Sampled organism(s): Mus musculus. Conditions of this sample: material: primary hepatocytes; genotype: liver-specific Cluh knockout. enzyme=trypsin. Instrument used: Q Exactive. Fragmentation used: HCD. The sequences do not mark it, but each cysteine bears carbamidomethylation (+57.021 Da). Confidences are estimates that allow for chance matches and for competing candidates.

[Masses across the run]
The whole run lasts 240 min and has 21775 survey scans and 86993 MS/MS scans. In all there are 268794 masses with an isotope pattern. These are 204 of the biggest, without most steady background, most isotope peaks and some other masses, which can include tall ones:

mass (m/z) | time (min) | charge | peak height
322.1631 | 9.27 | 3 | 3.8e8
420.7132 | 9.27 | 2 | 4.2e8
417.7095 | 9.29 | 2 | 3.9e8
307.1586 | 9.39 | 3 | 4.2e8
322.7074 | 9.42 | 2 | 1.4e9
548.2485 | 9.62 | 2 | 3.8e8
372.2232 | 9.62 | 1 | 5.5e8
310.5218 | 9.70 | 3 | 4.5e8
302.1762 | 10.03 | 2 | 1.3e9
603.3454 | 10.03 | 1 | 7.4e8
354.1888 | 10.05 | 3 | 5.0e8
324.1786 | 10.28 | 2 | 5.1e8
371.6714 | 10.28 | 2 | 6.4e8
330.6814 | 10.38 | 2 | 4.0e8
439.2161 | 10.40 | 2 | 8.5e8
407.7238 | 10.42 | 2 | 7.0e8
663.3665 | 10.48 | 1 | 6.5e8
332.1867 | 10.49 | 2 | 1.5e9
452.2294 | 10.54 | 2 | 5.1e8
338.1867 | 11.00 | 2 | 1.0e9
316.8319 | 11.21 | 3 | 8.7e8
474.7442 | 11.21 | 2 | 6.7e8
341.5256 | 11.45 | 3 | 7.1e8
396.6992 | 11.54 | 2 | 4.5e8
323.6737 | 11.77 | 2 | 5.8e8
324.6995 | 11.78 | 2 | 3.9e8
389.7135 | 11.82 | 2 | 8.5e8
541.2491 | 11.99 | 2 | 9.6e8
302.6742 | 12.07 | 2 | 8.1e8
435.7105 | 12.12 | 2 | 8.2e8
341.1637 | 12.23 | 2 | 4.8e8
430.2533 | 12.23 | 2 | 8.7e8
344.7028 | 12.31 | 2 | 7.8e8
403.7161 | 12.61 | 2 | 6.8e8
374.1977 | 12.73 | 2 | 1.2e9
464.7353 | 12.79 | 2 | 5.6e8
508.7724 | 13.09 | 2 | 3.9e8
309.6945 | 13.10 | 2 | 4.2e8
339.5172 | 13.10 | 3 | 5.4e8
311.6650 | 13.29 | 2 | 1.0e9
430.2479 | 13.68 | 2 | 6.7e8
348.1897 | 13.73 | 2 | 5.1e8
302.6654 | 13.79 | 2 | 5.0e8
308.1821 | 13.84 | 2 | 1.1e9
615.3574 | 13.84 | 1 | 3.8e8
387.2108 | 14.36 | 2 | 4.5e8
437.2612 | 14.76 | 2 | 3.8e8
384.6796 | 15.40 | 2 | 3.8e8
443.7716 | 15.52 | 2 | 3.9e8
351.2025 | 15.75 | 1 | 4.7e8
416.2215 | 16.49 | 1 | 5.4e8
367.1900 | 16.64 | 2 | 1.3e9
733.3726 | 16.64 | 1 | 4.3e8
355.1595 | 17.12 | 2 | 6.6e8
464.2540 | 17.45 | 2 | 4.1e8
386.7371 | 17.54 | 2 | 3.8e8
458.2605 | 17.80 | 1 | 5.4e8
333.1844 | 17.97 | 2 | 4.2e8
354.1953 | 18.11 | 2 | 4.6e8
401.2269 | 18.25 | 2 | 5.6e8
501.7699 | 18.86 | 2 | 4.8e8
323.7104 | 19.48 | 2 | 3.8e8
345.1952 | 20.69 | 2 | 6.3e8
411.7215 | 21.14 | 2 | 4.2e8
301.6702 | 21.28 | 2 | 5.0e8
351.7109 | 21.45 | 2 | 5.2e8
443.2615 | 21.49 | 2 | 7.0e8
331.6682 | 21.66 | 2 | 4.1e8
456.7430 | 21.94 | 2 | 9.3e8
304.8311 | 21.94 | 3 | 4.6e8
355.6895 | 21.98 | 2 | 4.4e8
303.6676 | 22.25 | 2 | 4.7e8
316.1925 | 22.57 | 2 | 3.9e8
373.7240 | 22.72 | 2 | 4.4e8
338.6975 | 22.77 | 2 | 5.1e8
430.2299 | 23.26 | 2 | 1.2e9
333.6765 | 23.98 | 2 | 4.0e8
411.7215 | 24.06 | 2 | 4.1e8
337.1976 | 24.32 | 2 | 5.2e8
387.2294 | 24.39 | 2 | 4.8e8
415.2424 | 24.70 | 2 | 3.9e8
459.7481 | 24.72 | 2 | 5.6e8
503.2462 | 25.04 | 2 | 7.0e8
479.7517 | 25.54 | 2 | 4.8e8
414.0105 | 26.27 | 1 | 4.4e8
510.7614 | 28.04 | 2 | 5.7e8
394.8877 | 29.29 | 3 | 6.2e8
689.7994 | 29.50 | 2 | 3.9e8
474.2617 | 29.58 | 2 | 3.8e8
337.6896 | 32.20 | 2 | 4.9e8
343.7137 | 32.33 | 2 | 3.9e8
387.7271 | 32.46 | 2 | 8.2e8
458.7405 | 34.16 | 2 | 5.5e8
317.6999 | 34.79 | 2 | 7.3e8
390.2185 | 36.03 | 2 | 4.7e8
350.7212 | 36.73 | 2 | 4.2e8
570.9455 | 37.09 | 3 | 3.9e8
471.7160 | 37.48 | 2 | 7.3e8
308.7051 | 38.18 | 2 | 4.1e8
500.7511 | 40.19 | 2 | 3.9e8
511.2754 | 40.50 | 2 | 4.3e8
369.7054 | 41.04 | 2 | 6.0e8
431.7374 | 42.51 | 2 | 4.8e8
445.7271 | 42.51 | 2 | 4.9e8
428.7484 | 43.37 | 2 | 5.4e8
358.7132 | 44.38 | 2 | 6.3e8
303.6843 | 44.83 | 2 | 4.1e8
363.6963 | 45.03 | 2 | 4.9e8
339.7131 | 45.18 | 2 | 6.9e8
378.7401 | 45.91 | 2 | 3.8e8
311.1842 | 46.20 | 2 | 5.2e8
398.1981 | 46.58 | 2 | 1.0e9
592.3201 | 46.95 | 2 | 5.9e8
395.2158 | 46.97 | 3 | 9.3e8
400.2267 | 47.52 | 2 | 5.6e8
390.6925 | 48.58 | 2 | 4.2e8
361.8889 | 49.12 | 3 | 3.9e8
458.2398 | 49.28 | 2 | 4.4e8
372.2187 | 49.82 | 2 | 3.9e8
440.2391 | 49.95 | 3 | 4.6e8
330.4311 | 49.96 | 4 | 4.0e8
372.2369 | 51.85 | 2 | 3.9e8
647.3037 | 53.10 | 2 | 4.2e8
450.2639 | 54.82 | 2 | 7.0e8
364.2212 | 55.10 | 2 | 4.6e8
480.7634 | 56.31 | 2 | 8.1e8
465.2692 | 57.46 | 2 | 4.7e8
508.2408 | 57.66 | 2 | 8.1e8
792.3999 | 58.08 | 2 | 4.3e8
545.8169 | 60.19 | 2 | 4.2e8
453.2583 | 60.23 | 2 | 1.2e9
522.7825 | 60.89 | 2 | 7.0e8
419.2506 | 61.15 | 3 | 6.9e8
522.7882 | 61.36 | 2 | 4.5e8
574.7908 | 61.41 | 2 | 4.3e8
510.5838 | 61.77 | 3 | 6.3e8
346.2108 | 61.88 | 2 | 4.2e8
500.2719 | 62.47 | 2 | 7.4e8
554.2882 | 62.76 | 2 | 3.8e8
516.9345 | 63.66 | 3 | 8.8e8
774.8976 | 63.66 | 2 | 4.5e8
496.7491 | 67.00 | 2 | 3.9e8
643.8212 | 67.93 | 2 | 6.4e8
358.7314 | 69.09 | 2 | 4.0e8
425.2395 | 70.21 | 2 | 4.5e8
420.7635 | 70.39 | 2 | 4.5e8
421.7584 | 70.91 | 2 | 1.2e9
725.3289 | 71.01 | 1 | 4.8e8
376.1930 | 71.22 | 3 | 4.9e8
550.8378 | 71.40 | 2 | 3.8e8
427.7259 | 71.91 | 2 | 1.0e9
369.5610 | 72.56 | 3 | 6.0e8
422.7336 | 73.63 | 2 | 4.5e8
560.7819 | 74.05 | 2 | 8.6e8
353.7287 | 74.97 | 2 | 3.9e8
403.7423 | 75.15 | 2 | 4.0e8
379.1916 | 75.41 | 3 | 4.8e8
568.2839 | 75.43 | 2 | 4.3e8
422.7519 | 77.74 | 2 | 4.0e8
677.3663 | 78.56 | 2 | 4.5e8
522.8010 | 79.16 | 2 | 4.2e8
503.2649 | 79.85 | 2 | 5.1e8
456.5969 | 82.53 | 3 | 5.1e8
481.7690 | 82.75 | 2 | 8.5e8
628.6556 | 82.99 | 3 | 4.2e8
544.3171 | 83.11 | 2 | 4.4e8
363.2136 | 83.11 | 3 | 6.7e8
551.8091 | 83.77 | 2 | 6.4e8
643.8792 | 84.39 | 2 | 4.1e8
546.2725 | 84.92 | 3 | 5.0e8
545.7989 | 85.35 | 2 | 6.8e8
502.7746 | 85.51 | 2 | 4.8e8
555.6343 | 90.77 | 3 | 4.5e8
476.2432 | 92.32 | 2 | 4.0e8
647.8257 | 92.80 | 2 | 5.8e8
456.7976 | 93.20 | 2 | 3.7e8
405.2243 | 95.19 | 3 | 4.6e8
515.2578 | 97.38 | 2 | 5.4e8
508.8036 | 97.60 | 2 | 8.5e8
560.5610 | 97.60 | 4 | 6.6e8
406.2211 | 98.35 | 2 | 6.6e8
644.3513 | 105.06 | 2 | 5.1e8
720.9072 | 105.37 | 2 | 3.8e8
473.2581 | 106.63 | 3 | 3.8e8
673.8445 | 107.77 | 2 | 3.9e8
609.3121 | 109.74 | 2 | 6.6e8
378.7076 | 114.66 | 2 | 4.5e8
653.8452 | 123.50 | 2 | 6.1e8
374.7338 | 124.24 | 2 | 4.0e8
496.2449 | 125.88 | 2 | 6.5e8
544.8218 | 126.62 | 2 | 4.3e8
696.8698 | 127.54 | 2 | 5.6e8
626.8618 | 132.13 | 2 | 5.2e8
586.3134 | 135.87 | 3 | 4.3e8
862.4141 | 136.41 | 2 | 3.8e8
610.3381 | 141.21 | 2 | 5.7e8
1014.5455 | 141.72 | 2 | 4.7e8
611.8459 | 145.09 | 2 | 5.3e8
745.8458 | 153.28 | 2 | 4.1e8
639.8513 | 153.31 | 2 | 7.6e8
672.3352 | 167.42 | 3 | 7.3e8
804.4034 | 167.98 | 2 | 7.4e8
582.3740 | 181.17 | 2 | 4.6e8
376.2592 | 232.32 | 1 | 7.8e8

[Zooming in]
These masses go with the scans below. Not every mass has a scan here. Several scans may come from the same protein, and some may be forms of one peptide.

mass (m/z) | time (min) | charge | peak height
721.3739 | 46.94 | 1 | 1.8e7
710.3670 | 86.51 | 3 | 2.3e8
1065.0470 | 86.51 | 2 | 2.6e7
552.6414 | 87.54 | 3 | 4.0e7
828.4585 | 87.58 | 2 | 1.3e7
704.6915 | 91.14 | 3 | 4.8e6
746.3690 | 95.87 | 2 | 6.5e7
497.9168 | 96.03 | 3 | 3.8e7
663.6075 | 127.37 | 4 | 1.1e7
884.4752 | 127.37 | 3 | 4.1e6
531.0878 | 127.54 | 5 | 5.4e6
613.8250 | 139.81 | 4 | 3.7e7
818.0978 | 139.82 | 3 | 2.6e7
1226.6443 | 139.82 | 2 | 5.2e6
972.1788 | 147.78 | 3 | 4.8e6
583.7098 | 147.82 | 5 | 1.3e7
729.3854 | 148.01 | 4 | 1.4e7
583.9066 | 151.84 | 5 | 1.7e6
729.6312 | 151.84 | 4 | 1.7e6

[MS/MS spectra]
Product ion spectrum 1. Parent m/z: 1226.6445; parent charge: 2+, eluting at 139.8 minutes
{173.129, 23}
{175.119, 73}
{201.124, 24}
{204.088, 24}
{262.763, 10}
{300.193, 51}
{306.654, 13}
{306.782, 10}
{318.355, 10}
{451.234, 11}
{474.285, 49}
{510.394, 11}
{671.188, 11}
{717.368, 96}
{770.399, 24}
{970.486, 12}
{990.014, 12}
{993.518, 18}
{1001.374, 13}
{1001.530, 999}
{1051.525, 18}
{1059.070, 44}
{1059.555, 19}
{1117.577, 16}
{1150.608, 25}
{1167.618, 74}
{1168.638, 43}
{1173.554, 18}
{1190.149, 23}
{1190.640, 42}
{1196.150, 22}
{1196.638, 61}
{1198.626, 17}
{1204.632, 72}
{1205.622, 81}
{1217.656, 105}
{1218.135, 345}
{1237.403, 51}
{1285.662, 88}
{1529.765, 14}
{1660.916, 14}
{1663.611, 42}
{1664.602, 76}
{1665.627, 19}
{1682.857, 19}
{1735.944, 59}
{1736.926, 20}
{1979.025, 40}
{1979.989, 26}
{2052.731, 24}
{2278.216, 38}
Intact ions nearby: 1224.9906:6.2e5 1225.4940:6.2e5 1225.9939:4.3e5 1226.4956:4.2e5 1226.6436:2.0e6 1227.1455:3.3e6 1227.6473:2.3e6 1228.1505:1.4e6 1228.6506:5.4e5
Possible identities:
1. VVHDYRQGIVPAGLTENELWR [90%]
Peak assignments: y1 at 175.119, b4 at 451.234, y3 at 474.285, y5 at 717.368, b6 at 770.399, b18(2+) at 990.014, y17(2+) at 1001.530, b9-NH3 at 1051.525, y9 at 1117.577, b10-NH3 at 1150.608, b10 at 1167.618, prec-H2O(2+) at 1217.656, prec-NH3(2+) at 1218.135, y11 at 1285.662, y15 at 1682.857, b16 at 1735.944, b18 at 1979.025, b20 at 2278.216

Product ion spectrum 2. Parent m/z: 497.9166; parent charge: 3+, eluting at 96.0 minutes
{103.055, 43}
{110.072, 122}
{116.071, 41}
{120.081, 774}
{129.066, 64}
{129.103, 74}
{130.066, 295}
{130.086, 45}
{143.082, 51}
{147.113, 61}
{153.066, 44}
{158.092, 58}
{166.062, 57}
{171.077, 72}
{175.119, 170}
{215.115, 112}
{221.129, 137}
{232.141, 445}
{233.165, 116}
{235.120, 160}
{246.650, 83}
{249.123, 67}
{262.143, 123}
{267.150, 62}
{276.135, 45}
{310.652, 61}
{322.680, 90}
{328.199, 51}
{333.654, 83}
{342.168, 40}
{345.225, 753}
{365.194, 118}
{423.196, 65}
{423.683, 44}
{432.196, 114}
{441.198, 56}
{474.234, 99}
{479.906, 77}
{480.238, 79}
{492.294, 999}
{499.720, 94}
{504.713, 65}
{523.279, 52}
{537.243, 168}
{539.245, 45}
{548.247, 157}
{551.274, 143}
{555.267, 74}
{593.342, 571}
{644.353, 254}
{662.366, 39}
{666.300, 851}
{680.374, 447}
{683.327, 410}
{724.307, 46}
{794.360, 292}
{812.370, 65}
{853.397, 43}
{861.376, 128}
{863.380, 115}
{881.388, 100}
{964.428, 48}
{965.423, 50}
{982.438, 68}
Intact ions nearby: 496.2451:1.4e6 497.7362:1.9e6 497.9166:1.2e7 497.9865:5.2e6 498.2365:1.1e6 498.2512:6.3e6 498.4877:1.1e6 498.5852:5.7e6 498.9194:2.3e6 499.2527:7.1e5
Possible identities:
1. EPRWDQSTFIGR [85%]
2. EPRWDQSTFLGR [15%]
Peak assignments (top candidate): imm(F) at 120.081, y1-NH3 at 158.092, y1 at 175.119, y2-NH3 at 215.115, internal-TF-CO at 221.129, y2 at 232.141, y4(2+) at 246.650, internal-TF at 249.123, y3-NH3 at 328.199, b5-H2O(2+) at 333.654, y3 at 345.225, b3-H2O at 365.194, b7-H2O(2+) at 441.198, y4 at 492.294, b4-H2O at 551.274, internal-PRWD at 555.267, y5 at 593.342, y6-H2O at 662.366, b5-H2O at 666.300, y6 at 680.374, internal-PRWDQ at 683.327, b6-H2O at 794.360, b6 at 812.370, b7-H2O at 881.388, b8-H2O at 982.438

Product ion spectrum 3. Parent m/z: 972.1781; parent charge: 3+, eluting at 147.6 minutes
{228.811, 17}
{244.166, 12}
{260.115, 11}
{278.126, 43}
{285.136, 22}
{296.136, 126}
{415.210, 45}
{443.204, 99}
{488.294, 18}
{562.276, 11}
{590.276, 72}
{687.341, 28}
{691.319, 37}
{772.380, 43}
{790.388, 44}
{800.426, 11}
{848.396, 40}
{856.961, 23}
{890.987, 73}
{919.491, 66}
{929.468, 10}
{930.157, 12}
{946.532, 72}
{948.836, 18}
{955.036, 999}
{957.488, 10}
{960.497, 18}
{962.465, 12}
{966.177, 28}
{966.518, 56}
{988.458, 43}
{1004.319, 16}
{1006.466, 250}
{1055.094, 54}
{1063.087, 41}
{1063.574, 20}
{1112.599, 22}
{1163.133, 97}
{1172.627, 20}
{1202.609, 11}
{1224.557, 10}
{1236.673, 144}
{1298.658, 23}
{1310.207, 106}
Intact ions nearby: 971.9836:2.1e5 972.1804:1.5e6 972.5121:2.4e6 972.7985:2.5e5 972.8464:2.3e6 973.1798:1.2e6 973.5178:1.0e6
Possible identities:
1. ASHFFTVTDPRNILLTNEQLENARK [90%]
Peak assignments: b3-H2O at 278.126, internal-HF at 285.136, b3 at 296.136, a4 at 415.210, b4 at 443.204, y4 at 488.294, a5 at 562.276, b5 at 590.276, b12(2+) at 687.341, b6 at 691.319, b7-H2O at 772.380, b7 at 790.388, b14(2+) at 800.426, b15(2+) at 856.961, y23(3+) at 919.491, y16-NH3(2+) at 946.532, y16(2+) at 955.036, prec-H2O(3+) at 966.177, prec-NH3(3+) at 966.518, b9-H2O at 988.458, b9 at 1006.466, y18(2+) at 1063.087, y19(2+) at 1112.599, y20(2+) at 1163.133, y10 at 1202.609, y21(2+) at 1236.673, y11-NH3 at 1298.658, y22(2+) at 1310.207

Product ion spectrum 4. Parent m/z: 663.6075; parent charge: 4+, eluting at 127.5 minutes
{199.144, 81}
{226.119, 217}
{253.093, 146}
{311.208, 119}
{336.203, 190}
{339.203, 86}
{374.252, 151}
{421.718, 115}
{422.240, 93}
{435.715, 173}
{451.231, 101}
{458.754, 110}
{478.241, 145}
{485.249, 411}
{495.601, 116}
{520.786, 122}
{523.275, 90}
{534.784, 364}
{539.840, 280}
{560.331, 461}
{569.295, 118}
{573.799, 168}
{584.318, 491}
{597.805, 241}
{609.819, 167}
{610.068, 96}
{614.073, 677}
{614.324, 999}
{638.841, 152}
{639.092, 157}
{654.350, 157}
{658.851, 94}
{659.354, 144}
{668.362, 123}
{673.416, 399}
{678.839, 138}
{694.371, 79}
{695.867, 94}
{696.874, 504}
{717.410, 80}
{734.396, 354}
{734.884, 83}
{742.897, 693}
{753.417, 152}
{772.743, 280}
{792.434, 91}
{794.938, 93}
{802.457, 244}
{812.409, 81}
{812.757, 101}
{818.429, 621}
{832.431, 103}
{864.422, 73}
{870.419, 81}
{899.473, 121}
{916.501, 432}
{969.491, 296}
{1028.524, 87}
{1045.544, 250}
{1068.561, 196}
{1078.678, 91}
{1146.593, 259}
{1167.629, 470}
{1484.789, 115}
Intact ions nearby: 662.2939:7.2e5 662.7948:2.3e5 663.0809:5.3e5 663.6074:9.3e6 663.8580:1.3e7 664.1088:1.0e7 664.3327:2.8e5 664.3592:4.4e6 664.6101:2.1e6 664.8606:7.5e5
Compared with scan 1, this peptide measures about 199.13 Da heavier. Recurring here: scan 1's b4 and b10. Moved by the same mass: that scan's y1 to 374.252 (y3 here), y3 to 673.416 (y5 here), y5 to 916.501 (y7 here), y11 to 1484.789 (y13 here).
Possible identities:
1. VVHDYRQGIVPAGLTENELWRAK [99%]
Peak assignments: b2 at 199.144, b4(2+) at 226.119, internal-HD at 253.093, b3 at 336.203, internal-PAGL at 339.203, y3 at 374.252, b4 at 451.231, y7(2+) at 458.754, b8(2+) at 478.241, y13(3+) at 495.601, y8(2+) at 523.275, b9(2+) at 534.784, y4 at 560.331, internal-PAGLTE at 569.295, y9(2+) at 573.799, b10(2+) at 584.318, y21(4+) at 614.073, y21(4+) M+1 at 614.324, y22(4+) at 638.841, y22(4+) M+1 at 639.092, y11(2+) at 658.851, prec-NH3(4+) at 659.354, b12(2+) at 668.362, y5 at 673.416, y12(2+) at 694.371, b13(2+) at 696.874, y19(3+) at 734.396, y13(2+) at 742.897, b14(2+) at 753.417, y20(3+) at 772.743, y14(2+) at 792.434, b15-H2O(2+) at 794.938, y6 at 802.457, y21(3+) at 818.429, y7-NH3 at 899.473, y7 at 916.501, y8-NH3 at 1028.524, y8 at 1045.544, b9 at 1068.561, y9 at 1146.593, b10 at 1167.629, y13 at 1484.789

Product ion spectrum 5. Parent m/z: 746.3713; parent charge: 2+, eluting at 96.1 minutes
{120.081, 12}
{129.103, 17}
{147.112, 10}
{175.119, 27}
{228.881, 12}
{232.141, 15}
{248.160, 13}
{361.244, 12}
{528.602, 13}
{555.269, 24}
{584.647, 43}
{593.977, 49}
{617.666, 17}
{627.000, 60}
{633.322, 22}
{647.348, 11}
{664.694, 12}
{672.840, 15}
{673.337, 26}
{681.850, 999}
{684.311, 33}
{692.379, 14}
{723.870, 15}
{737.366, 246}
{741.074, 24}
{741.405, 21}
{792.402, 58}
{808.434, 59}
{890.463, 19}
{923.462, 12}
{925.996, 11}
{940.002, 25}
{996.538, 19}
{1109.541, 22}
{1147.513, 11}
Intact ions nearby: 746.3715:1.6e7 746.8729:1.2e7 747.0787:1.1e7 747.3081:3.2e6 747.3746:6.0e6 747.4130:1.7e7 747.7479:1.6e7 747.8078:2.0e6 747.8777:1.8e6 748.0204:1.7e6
Possible identities:
1. EPRWDQSTFIGR [85%]
2. EPRWDQSTFLGR [15%]
Peak assignments (top candidate): imm(F) at 120.081, y1 at 175.119, y2 at 232.141, y9(2+) at 555.269, y10(2+) at 633.322, y11-H2O(2+) at 672.840, y11-NH3(2+) at 673.337, y11(2+) at 681.850, b5 at 684.311, prec-H2O(2+) at 737.366, y7 at 808.434, y8 at 923.462, y9 at 1109.541, b9 at 1147.513

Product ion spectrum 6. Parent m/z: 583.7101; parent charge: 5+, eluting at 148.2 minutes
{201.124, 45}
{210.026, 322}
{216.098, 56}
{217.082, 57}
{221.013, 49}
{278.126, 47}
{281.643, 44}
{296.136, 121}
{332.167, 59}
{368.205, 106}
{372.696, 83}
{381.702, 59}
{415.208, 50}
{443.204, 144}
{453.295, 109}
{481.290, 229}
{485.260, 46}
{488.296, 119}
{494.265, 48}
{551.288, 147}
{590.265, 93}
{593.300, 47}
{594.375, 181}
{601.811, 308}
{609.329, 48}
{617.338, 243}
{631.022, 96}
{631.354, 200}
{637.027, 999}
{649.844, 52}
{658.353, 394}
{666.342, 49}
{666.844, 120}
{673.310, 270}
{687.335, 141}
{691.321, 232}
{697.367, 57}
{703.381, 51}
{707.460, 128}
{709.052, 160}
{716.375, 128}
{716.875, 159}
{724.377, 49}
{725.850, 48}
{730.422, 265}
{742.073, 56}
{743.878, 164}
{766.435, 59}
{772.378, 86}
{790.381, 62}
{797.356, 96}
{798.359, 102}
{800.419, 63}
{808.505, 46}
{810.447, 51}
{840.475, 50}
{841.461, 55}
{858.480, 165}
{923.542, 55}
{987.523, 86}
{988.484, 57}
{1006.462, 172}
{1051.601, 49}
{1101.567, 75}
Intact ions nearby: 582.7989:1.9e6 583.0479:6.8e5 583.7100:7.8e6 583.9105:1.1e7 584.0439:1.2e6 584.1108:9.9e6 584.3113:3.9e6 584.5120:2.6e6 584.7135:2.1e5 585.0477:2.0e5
Same neutral mass as scan 3, at another charge. The peaks in common include scan 3's b3, b4, b6, b9, b12(2+), b14(2+) and y4.
Possible identities:
1. ASHFFTVTDPRNILLTNEQLENARK [99%]
Peak assignments: internal-TV at 201.124, internal-TN at 216.098, internal-TD at 217.082, b3-H2O at 278.126, b3 at 296.136, internal-PRN at 368.205, a4 at 415.208, b4 at 443.204, internal-PRNI at 481.290, y8-H2O(2+) at 485.260, y4 at 488.296, y8(2+) at 494.265, y9(2+) at 551.288, y10-NH3(2+) at 593.300, internal-PRNIL at 594.375, y10(2+) at 601.811, y5 at 617.338, y16(3+) at 637.027, y11-NH3(2+) at 649.844, y11(2+) at 658.353, b6-H2O at 673.310, b12(2+) at 687.335, b6 at 691.321, internal-PRNILL at 707.460, y18(3+) at 709.052, y6 at 730.422, y19(3+) at 742.073, b13(2+) at 743.878, b7-H2O at 772.378, b14(2+) at 800.419, y7-H2O at 840.475, y7-NH3 at 841.461, y7 at 858.480, y8 at 987.523, b9 at 1006.462, y9 at 1101.567

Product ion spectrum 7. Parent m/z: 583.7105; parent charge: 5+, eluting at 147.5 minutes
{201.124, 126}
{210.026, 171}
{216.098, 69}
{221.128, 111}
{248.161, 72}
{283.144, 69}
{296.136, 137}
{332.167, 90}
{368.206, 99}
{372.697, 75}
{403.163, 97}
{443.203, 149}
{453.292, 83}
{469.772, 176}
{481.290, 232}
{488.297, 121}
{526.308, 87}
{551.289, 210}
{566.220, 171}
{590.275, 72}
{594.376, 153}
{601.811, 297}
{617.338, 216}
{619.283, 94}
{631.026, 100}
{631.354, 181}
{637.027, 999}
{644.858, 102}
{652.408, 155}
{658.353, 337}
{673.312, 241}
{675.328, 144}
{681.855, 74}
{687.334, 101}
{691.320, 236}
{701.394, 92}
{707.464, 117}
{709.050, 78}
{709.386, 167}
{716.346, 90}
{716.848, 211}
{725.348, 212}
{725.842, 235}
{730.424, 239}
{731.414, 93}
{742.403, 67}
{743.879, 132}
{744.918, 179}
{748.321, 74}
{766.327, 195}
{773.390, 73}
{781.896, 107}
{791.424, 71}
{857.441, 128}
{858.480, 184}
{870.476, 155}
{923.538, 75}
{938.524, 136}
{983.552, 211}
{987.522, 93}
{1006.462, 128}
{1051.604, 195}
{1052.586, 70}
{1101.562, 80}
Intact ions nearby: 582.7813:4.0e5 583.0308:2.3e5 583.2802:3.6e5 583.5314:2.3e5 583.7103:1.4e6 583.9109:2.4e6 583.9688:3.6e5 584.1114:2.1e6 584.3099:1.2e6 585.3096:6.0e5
The same precursor as scan 6. Shared peaks include scan 6's y7, y8, y9, y9(2+), y10(2+), y11(2+), y16(3+) and y18(3+).
Possible identities:
1. ASHFFTVTDPRNILLTNEQLENARK [99%]
Peak assignments: internal-TV at 201.124, internal-TN at 216.098, b3 at 296.136, internal-PRN at 368.206, b4 at 443.203, internal-PRNI at 481.290, y4 at 488.297, y9(2+) at 551.289, b5 at 590.275, internal-PRNIL at 594.376, y10(2+) at 601.811, y5 at 617.338, y16(3+) at 637.027, y11(2+) at 658.353, b6-H2O at 673.312, b12(2+) at 687.334, b6 at 691.320, y18(3+) at 709.050, y18(3+) M+1 at 709.386, y6 at 730.424, b13(2+) at 743.879, y7 at 858.480, y8 at 987.522, b9 at 1006.462, y9 at 1101.562

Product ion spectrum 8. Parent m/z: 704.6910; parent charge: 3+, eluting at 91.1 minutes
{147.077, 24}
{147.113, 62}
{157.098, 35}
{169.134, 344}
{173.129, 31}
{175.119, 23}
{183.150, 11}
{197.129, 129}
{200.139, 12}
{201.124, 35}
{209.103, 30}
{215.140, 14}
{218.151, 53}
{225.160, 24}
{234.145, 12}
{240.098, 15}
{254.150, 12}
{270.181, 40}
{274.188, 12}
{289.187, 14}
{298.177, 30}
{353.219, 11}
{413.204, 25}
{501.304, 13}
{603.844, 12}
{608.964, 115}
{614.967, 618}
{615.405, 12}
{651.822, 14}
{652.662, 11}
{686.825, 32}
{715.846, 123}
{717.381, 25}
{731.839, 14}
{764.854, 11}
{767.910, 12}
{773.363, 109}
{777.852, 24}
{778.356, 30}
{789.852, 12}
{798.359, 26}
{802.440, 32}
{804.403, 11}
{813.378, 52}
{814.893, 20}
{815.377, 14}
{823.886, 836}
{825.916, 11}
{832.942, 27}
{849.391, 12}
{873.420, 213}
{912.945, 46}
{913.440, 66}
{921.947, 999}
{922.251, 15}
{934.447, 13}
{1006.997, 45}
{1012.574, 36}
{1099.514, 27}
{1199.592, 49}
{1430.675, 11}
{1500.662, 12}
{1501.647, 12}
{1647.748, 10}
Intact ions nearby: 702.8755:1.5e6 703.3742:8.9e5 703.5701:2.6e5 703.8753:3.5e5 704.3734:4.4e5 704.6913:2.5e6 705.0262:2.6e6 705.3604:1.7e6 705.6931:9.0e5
Possible identities:
1. VGIPVTDEN(-17.03)GTRLGESTNAAK [65%]
Peak assignments: y1 at 147.113, b2 at 157.098, internal-PV-CO at 169.134, internal-PV at 197.129, y2-H2O at 200.139, y2-NH3 at 201.124, y2 at 218.151, b3 at 270.181, y3 at 289.187, internal-PVT at 298.177, internal-PVTD at 413.204, y18(3+) at 614.967, y19(3+) at 652.662, y14(2+) at 715.846, y15-NH3(2+) at 764.854, y15(2+) at 773.363, y16-NH3(2+) at 815.377, y16(2+) at 823.886, y17(2+) at 873.420, y18-H2O(2+) at 912.945, y18-NH3(2+) at 913.440, y18(2+) at 921.947, y20(2+) at 1006.997, y14 at 1430.675

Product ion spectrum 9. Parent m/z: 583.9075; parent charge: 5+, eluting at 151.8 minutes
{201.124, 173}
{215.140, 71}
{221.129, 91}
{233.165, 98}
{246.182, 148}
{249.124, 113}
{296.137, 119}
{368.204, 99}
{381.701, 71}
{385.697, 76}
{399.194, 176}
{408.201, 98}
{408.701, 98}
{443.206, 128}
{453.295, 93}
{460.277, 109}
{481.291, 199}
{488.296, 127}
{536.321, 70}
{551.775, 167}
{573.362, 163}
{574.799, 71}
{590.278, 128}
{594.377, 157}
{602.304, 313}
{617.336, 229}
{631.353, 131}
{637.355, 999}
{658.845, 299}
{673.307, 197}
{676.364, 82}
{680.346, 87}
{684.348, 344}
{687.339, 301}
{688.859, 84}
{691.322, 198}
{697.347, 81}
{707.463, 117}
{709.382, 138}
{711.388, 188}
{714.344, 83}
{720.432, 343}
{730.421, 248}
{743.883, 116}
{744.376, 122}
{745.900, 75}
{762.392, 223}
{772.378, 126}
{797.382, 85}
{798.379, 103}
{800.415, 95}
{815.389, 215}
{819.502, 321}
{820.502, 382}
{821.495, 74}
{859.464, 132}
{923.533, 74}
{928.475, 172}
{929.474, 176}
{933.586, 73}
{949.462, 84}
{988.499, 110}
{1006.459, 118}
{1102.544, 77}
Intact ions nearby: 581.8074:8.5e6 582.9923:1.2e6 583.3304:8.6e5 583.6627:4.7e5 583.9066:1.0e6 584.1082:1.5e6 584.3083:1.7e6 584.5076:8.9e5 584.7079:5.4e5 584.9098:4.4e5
Against scan 7, this peptide measures about 0.99 Da heavier. Shared peaks include scan 7's b5, b6, b9, b12(2+), b13(2+), y4, y5 and y6. Moved by the same mass, divided by the ion's charge: scan 7's y7 to 859.464, y8 to 988.499, y9 to 1102.544, y9(2+) to 551.775, y10(2+) to 602.304.
Possible identities:
1. ASHFFTVTDPRNILLTNEQ(+0.98)LENARK [98%]
Peak assignments: internal-TV at 201.124, internal-LT at 215.140, internal-FT-CO at 221.129, internal-FT at 249.124, b3 at 296.137, internal-PRN at 368.204, b4 at 443.206, internal-PRNI at 481.291, y4 at 488.296, y9(2+) at 551.775, b5 at 590.278, internal-PRNIL at 594.377, y10(2+) at 602.304, y5 at 617.336, y16(3+) at 637.355, y11(2+) at 658.845, b6-H2O at 673.307, b12(2+) at 687.339, b6 at 691.322, internal-PRNILL at 707.463, y18(3+) at 709.382, y6 at 730.421, b13(2+) at 743.883, b7-H2O at 772.378, b14(2+) at 800.415, y7 at 859.464, y8 at 988.499, b9 at 1006.459, y9 at 1102.544

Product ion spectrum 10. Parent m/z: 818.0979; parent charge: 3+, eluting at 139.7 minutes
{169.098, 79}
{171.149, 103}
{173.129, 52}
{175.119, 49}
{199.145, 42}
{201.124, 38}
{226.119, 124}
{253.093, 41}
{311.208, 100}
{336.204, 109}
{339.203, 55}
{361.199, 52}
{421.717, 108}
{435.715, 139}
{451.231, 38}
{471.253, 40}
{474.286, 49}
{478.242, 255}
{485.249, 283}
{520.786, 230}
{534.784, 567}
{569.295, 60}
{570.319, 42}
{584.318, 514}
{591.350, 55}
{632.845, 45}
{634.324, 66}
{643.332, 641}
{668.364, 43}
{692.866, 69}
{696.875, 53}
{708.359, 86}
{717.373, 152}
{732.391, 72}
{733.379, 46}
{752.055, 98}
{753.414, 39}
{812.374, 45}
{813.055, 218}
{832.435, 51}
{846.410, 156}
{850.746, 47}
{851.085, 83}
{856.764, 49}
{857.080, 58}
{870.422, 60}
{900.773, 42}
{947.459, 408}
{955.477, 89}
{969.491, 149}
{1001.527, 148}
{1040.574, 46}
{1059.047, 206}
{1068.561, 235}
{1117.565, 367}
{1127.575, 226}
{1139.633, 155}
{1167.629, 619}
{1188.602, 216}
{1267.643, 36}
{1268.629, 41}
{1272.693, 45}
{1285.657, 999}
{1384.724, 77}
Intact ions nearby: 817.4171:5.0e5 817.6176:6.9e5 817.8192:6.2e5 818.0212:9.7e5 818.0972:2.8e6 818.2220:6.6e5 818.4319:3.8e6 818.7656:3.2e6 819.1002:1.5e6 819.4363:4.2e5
The same neutral mass as scan 1, at another charge and at about the same time. The peaks in common include that scan's b4, b10, y1, y3, y5, y9, y11 and y17(2+).
Possible identities:
1. VVHDYRQGIVPAGLTENELWR [99%]
Peak assignments: internal-PA at 169.098, a2 at 171.149, y1 at 175.119, b2 at 199.145, b4(2+) at 226.119, internal-HD at 253.093, b3 at 336.204, internal-PAGL at 339.203, y2 at 361.199, b4 at 451.231, y3 at 474.286, b8(2+) at 478.242, b9(2+) at 534.784, internal-PAGLTE at 569.295, b10(2+) at 584.318, b11(2+) at 632.845, y11-H2O(2+) at 634.324, y11(2+) at 643.332, b12(2+) at 668.364, y12(2+) at 692.866, b13(2+) at 696.875, y5 at 717.373, y19(3+) at 752.055, b14(2+) at 753.414, y6 at 846.410, y7 at 947.459, b8 at 955.477, y17(2+) at 1001.527, y18(2+) at 1059.047, b9 at 1068.561, y9 at 1117.565, y19(2+) at 1127.575, a10 at 1139.633, b10 at 1167.629, y10 at 1188.602, y11-H2O at 1267.643, y11-NH3 at 1268.629, y11 at 1285.657, y12 at 1384.724

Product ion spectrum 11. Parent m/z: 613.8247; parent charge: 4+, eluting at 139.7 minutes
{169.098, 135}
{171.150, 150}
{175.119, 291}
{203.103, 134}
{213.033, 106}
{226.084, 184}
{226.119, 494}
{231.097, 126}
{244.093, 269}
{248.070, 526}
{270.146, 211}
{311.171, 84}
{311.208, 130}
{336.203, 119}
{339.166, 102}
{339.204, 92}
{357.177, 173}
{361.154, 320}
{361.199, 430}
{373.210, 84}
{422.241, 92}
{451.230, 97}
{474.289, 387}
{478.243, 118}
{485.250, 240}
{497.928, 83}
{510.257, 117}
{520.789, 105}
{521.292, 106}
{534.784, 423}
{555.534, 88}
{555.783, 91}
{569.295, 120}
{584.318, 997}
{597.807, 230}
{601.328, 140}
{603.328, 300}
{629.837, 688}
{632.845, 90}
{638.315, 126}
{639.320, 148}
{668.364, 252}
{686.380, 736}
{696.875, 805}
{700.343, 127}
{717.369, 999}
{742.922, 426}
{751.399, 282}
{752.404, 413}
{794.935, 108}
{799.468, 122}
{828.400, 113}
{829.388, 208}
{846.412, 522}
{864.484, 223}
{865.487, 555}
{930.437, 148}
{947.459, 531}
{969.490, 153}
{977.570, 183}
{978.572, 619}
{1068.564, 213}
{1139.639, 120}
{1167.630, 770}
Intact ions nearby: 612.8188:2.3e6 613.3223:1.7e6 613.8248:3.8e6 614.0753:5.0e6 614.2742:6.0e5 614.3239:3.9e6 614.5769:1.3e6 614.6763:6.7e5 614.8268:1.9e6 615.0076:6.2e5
The same neutral mass as scan 10, in a different charge state and at about the same time. Shared peaks include scan 10's b12(2+), b13(2+), y1, y2, y3, y5, y6 and y7.
Possible identities:
1. VVHDYRQGIVPAGLTENELWR [99%]
Peak assignments: internal-PA at 169.098, a2 at 171.150, y1 at 175.119, internal-TE-CO at 203.103, internal-EN-H2O at 226.084, b4(2+) at 226.119, internal-TE at 231.097, internal-EN at 244.093, b3 at 336.203, internal-NEL-H2O at 339.166, internal-PAGL at 339.204, internal-NEL at 357.177, y2 at 361.199, b4 at 451.230, y3 at 474.289, b8(2+) at 478.243, b9(2+) at 534.784, internal-PAGLTE at 569.295, b10(2+) at 584.318, y4 at 603.328, b11(2+) at 632.845, b12(2+) at 668.364, b13(2+) at 696.875, y5-NH3 at 700.343, y5 at 717.369, b15-H2O(2+) at 794.935, y6-H2O at 828.400, y6-NH3 at 829.388, y6 at 846.412, y7-NH3 at 930.437, y7 at 947.459, b9 at 1068.564, a10 at 1139.639, b10 at 1167.630

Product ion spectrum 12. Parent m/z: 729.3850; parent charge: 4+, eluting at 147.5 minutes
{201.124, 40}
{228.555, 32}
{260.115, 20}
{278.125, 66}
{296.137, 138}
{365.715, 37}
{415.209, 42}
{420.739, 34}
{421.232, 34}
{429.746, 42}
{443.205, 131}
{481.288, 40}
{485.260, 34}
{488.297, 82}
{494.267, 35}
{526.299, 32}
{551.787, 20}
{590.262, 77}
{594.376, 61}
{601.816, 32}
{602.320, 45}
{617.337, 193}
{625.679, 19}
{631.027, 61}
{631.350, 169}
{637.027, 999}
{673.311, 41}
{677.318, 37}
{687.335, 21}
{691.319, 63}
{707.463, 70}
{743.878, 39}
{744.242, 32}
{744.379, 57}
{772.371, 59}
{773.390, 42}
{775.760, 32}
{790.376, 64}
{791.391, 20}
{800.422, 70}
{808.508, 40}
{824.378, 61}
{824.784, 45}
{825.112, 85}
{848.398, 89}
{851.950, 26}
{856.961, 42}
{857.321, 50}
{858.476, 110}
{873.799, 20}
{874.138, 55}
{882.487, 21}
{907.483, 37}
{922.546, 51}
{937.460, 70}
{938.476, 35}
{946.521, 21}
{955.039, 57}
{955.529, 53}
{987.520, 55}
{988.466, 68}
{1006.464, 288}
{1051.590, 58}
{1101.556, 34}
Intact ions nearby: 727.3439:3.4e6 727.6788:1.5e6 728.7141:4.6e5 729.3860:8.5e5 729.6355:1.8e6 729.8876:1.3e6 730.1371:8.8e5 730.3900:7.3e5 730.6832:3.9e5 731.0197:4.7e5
The same neutral mass as scan 3, at another charge and at about the same time. The peaks in common include that scan's b6, b7, b9, b12(2+), b14(2+), b15(2+), y4 and y16(2+).
Possible identities:
1. ASHFFTVTDPRNILLTNEQLENARK [99%]
Peak assignments: internal-TV at 201.124, b3-H2O at 278.125, b3 at 296.137, y6(2+) at 365.715, a4 at 415.209, y7-H2O(2+) at 420.739, y7-NH3(2+) at 421.232, y7(2+) at 429.746, b4 at 443.205, internal-PRNI at 481.288, y8-H2O(2+) at 485.260, y4 at 488.297, y8(2+) at 494.267, b5 at 590.262, internal-PRNIL at 594.376, y10(2+) at 601.816, y10(2+) M+1 at 602.320, y5 at 617.337, y16(3+) at 637.027, b6-H2O at 673.311, b12(2+) at 687.335, b6 at 691.319, internal-PRNILL at 707.463, b13(2+) at 743.878, b13(2+) M+1 at 744.379, b7-H2O at 772.371, y20(3+) at 775.760, b7 at 790.376, b14(2+) at 800.422, y21(3+) at 824.784, y21(3+) M+1 at 825.112, b15(2+) at 856.961, y7 at 858.476, y22(3+) at 873.799, y22(3+) M+1 at 874.138, b16(2+) at 907.483, y16-NH3(2+) at 946.521, y16(2+) at 955.039, y8 at 987.520, b9-H2O at 988.466, b9 at 1006.464, y9 at 1101.556

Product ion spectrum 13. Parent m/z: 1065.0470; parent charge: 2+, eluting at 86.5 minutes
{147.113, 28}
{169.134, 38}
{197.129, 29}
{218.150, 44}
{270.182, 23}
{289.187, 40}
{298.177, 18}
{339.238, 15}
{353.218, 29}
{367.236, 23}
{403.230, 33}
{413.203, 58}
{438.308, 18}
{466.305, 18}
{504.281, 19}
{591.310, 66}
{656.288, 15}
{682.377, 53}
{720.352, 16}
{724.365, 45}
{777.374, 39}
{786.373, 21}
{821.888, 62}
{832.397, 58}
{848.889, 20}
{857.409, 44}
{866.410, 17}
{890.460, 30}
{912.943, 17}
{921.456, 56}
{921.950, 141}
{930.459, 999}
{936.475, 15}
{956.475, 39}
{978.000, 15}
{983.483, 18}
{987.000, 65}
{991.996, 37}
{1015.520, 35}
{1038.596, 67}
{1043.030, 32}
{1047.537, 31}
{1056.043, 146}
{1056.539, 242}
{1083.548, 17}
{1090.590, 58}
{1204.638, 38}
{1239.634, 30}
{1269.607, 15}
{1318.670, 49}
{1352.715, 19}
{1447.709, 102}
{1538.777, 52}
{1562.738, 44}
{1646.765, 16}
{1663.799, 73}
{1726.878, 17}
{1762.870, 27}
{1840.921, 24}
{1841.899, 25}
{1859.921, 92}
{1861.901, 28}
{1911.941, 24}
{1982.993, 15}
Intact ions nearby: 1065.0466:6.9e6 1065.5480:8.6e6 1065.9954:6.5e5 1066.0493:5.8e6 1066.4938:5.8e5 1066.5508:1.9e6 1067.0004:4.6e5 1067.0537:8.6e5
Possible identities:
1. VGIPVTDENGTRLGESTNAAK [99%]
Peak assignments: y1 at 147.113, internal-PV-CO at 169.134, internal-PV at 197.129, y2 at 218.150, b3 at 270.182, y3 at 289.187, internal-PVT at 298.177, a4 at 339.238, b4 at 367.236, y4 at 403.230, internal-PVTD at 413.203, a5 at 438.308, b5 at 466.305, y5 at 504.281, y6 at 591.310, internal-PVTDEN at 656.288, b7 at 682.377, y7 at 720.352, y14(2+) at 724.365, y8 at 777.374, y16(2+) at 832.397, y9 at 890.460, y18-H2O(2+) at 921.456, y18-NH3(2+) at 921.950, y18(2+) at 930.459, b19(2+) at 956.475, y19-H2O(2+) at 978.000, b20-NH3(2+) at 983.483, y19(2+) at 987.000, b20(2+) at 991.996, y20(2+) at 1015.520, prec-H2O(2+) at 1056.043, prec-NH3(2+) at 1056.539, b11 at 1083.548, y12 at 1204.638, b12 at 1239.634, y13 at 1318.670, b13 at 1352.715, y14 at 1447.709, b15 at 1538.777, y15 at 1562.738, y16-NH3 at 1646.765, y16 at 1663.799, b17 at 1726.878, y17 at 1762.870, b18 at 1840.921, y18-H2O at 1841.899, y18 at 1859.921, b19 at 1911.941, b20 at 1982.993

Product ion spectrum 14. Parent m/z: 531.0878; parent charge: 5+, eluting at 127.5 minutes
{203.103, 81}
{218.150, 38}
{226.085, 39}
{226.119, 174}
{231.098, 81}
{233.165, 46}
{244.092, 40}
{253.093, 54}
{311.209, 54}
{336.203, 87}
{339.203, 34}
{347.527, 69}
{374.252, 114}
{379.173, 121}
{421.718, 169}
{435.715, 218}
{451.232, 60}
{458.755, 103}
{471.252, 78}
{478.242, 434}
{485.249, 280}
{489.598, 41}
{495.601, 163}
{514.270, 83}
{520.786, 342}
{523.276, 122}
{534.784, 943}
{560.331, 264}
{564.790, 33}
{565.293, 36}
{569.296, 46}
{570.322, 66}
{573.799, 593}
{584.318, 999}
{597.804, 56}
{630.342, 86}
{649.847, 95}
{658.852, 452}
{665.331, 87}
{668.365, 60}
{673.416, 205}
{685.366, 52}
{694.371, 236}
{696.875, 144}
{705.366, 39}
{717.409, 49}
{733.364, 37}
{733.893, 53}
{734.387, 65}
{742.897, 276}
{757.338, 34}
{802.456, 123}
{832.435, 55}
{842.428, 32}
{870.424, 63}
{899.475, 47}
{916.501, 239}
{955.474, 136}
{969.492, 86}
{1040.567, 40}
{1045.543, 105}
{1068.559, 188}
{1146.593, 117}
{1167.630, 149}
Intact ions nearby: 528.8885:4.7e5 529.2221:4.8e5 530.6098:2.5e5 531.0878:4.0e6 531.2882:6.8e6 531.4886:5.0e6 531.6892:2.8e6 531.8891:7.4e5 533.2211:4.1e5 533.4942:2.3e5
Same neutral mass as scan 4, at another charge and at about the same time. Shared peaks include that scan's y8, y8(2+), y9, y9(2+), y11(2+), y12(2+), y13(2+) and y13(3+).
Possible identities:
1. VVHDYRQGIVPAGLTENELWRAK [99%]
Peak assignments: internal-TE-CO at 203.103, y2 at 218.150, internal-EN-H2O at 226.085, b4(2+) at 226.119, internal-TE at 231.098, internal-EN at 244.092, internal-HD at 253.093, b3 at 336.203, internal-PAGL at 339.203, y3 at 374.252, b4 at 451.232, y7(2+) at 458.755, b8(2+) at 478.242, y13(3+) at 495.601, y8-H2O(2+) at 514.270, y8(2+) at 523.276, b9(2+) at 534.784, y4 at 560.331, y9-H2O(2+) at 564.790, y9-H2O(2+) M+1 at 565.293, internal-PAGLTE at 569.296, y9(2+) at 573.799, b10(2+) at 584.318, y10(2+) at 630.342, y11-H2O(2+) at 649.847, y11(2+) at 658.852, b12(2+) at 668.365, y5 at 673.416, y12-H2O(2+) at 685.366, y12(2+) at 694.371, b13(2+) at 696.875, y13-H2O(2+) at 733.893, y13-H2O(2+) M+1 at 734.387, y13(2+) at 742.897, y6 at 802.456, y7-NH3 at 899.475, y7 at 916.501, b8 at 955.474, a9 at 1040.567, y8 at 1045.543, b9 at 1068.559, y9 at 1146.593, b10 at 1167.630

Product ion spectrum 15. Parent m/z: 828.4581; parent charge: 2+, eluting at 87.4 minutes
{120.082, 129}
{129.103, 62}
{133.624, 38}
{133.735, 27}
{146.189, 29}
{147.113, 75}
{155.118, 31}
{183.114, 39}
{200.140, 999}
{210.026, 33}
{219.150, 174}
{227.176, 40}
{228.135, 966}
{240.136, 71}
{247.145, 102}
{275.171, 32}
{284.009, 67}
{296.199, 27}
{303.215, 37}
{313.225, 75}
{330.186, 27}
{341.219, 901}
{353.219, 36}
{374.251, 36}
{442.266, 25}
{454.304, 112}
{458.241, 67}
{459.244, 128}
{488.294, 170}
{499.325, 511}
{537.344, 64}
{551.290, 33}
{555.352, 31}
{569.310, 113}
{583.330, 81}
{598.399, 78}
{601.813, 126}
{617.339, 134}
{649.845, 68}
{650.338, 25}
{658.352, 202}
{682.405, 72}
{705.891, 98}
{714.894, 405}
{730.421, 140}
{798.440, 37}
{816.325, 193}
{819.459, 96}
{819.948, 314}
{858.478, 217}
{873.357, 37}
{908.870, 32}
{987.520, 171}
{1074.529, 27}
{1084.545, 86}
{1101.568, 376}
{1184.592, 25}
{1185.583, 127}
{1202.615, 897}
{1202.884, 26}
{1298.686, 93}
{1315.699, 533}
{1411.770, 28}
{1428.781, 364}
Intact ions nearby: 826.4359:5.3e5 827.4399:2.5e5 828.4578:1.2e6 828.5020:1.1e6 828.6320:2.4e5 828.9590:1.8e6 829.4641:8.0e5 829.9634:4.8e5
Compared with scan 12, this peptide measures about 1258.61 Da lighter. The peaks in common include scan 12's y4, y5, y7, y8, y9 and y10(2+).
Possible identities:
1. NILLTNEQLENARK [99%]
Peak assignments: y1-H2O at 129.103, y1 at 147.113, a2 at 200.140, internal-IL at 227.176, b2 at 228.135, y2 at 303.215, a3 at 313.225, b3 at 341.219, y3 at 374.251, internal-LLTN at 442.266, b4 at 454.304, y4 at 488.294, b5-H2O at 537.344, y9(2+) at 551.290, b5 at 555.352, y10(2+) at 601.813, y5 at 617.339, y11-NH3(2+) at 649.845, y11(2+) at 658.352, y12-H2O(2+) at 705.891, y12(2+) at 714.894, y6 at 730.421, b7 at 798.440, prec-H2O(2+) at 819.459, prec-NH3(2+) at 819.948, y7 at 858.478, y8 at 987.520, y9-NH3 at 1084.545, y9 at 1101.568, y10-H2O at 1184.592, y10-NH3 at 1185.583, y10 at 1202.615, y11-NH3 at 1298.686, y11 at 1315.699, y12-NH3 at 1411.770, y12 at 1428.781

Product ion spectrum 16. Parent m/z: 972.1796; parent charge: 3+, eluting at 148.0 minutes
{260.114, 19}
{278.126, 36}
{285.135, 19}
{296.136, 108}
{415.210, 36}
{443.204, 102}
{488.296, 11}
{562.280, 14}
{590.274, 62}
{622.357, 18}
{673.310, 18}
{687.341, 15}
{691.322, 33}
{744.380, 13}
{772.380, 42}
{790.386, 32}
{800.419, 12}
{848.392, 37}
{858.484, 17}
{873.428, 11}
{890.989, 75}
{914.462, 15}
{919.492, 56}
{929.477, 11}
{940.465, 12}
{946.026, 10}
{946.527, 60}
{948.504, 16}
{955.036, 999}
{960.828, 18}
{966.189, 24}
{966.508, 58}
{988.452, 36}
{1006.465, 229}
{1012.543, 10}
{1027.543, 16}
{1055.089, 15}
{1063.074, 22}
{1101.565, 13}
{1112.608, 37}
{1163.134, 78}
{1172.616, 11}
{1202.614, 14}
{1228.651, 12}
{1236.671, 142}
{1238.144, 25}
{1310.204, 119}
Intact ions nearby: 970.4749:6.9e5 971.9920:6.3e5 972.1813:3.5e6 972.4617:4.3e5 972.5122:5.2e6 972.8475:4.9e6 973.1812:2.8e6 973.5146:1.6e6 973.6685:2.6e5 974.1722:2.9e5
Same neutral mass as scan 7, in a different charge state and at about the same time. The peaks in common include scan 7's b4, b5, b6, b9, b12(2+), y4, y7 and y9.
Possible identities:
1. ASHFFTVTDPRNILLTNEQLENARK [99%]
Peak assignments: b3-H2O at 278.126, internal-HF at 285.135, b3 at 296.136, a4 at 415.210, b4 at 443.204, y4 at 488.296, a5 at 562.280, b5 at 590.274, b6-H2O at 673.310, b12(2+) at 687.341, b6 at 691.322, b7-H2O at 772.380, b7 at 790.386, b14(2+) at 800.419, y7 at 858.484, b8-H2O at 873.428, y23(3+) at 919.492, y16-H2O(2+) at 946.026, y16-NH3(2+) at 946.527, y24(3+) at 948.504, y16(2+) at 955.036, prec-NH3(3+) at 966.508, b9-H2O at 988.452, b9 at 1006.465, y17(2+) at 1012.543, y18(2+) at 1063.074, y9 at 1101.565, y19(2+) at 1112.608, y20(2+) at 1163.134, y10 at 1202.614, y21(2+) at 1236.671, y22(2+) at 1310.204

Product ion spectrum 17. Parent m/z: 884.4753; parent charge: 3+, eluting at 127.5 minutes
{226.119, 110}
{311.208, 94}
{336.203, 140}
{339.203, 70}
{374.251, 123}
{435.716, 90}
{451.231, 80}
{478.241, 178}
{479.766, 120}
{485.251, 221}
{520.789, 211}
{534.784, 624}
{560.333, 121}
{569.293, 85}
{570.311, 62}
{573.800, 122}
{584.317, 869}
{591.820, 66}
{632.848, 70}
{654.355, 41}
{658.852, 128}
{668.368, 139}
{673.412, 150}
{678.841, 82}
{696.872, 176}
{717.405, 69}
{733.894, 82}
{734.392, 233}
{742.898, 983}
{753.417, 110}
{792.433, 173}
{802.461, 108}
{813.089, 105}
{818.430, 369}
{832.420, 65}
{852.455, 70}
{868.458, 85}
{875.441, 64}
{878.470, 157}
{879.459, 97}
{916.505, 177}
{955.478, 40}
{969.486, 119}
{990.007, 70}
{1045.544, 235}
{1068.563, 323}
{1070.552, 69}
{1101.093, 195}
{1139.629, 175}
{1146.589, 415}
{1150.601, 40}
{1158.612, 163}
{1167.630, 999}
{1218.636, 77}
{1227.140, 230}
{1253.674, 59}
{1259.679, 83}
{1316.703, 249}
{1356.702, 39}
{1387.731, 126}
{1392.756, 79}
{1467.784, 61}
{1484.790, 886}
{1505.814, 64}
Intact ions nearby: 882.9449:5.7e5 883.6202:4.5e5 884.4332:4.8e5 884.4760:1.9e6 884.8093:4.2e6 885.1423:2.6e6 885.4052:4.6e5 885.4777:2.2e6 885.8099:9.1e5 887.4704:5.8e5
The same neutral mass as scan 14, in a different charge state and at about the same time. Shared peaks include scan 14's y5, y6, y7, y8, y9, y9(2+), y11(2+) and y13(2+).
Possible identities:
1. VVHDYRQGIVPAGLTENELWRAK [99%]
Peak assignments: b4(2+) at 226.119, b3 at 336.203, internal-PAGL at 339.203, y3 at 374.251, b4 at 451.231, b8(2+) at 478.241, b9(2+) at 534.784, y4 at 560.333, internal-PAGLTE at 569.293, y9(2+) at 573.800, b10(2+) at 584.317, b11(2+) at 632.848, y11(2+) at 658.852, b12(2+) at 668.368, y5 at 673.412, b13(2+) at 696.872, y13-H2O(2+) at 733.894, y13-NH3(2+) at 734.392, y13(2+) at 742.898, b14(2+) at 753.417, y14(2+) at 792.433, y6 at 802.461, y21(3+) at 818.430, b16(2+) at 868.458, prec-H2O(3+) at 878.470, y7 at 916.505, b8 at 955.478, b18(2+) at 990.007, y8 at 1045.544, b9 at 1068.563, y19(2+) at 1101.093, a10 at 1139.629, y9 at 1146.589, b10-NH3 at 1150.601, y20(2+) at 1158.612, b10 at 1167.630, y21-NH3(2+) at 1218.636, y21(2+) at 1227.140, y10 at 1259.679, y11 at 1316.703, y12 at 1387.731, b13 at 1392.756, y13 at 1484.790, b14 at 1505.814

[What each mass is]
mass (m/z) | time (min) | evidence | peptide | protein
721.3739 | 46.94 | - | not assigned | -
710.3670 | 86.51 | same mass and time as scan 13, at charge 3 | VGIPVTDENGTRLGESTNAAK | Sfxn1
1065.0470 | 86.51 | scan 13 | VGIPVTDENGTRLGESTNAAK | Sfxn1
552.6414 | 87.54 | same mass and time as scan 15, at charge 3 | NILLTNEQLENARK | Sfxn1
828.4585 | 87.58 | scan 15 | NILLTNEQLENARK | Sfxn1
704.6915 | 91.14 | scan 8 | VGIPVTDEN(-17.03)GTRLGESTNAAK (uncertain) | Sfxn1, if the peptide is right
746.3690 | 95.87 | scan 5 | EPRWDQSTFIGR | Sfxn1 (or a close relative)
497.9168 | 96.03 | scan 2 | EPRWDQSTFIGR | Sfxn1 (or a close relative)
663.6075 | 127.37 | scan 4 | VVHDYRQGIVPAGLTENELWRAK | Sfxn1
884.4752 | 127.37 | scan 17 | VVHDYRQGIVPAGLTENELWRAK | Sfxn1
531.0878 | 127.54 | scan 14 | VVHDYRQGIVPAGLTENELWRAK | Sfxn1
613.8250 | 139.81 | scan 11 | VVHDYRQGIVPAGLTENELWR | Sfxn1
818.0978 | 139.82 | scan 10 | VVHDYRQGIVPAGLTENELWR | Sfxn1
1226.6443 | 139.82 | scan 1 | VVHDYRQGIVPAGLTENELWR | Sfxn1
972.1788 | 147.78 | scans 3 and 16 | ASHFFTVTDPRNILLTNEQLENARK | Sfxn1
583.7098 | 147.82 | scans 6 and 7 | ASHFFTVTDPRNILLTNEQLENARK | Sfxn1
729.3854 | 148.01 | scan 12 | ASHFFTVTDPRNILLTNEQLENARK | Sfxn1
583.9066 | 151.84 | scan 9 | ASHFFTVTDPRNILLTNEQ(+0.98)LENARK | Sfxn1
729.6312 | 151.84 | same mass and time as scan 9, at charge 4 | ASHFFTVTDPRNILLTNEQ(+0.98)LENARK | Sfxn1

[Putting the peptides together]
- Scans 1, 2, 3, 4, 5, 6, 7, 9, 10, 11, 12, 13, 14, 15, 16 and 17: 6 peptides of Sideroflexin-1 (Sfxn1, Q99JR1). These scans cover residues 13-72 and 203-223 of its 322 residues. 1 of the peptides could also come from a close relative. Scan 8 may belong here too.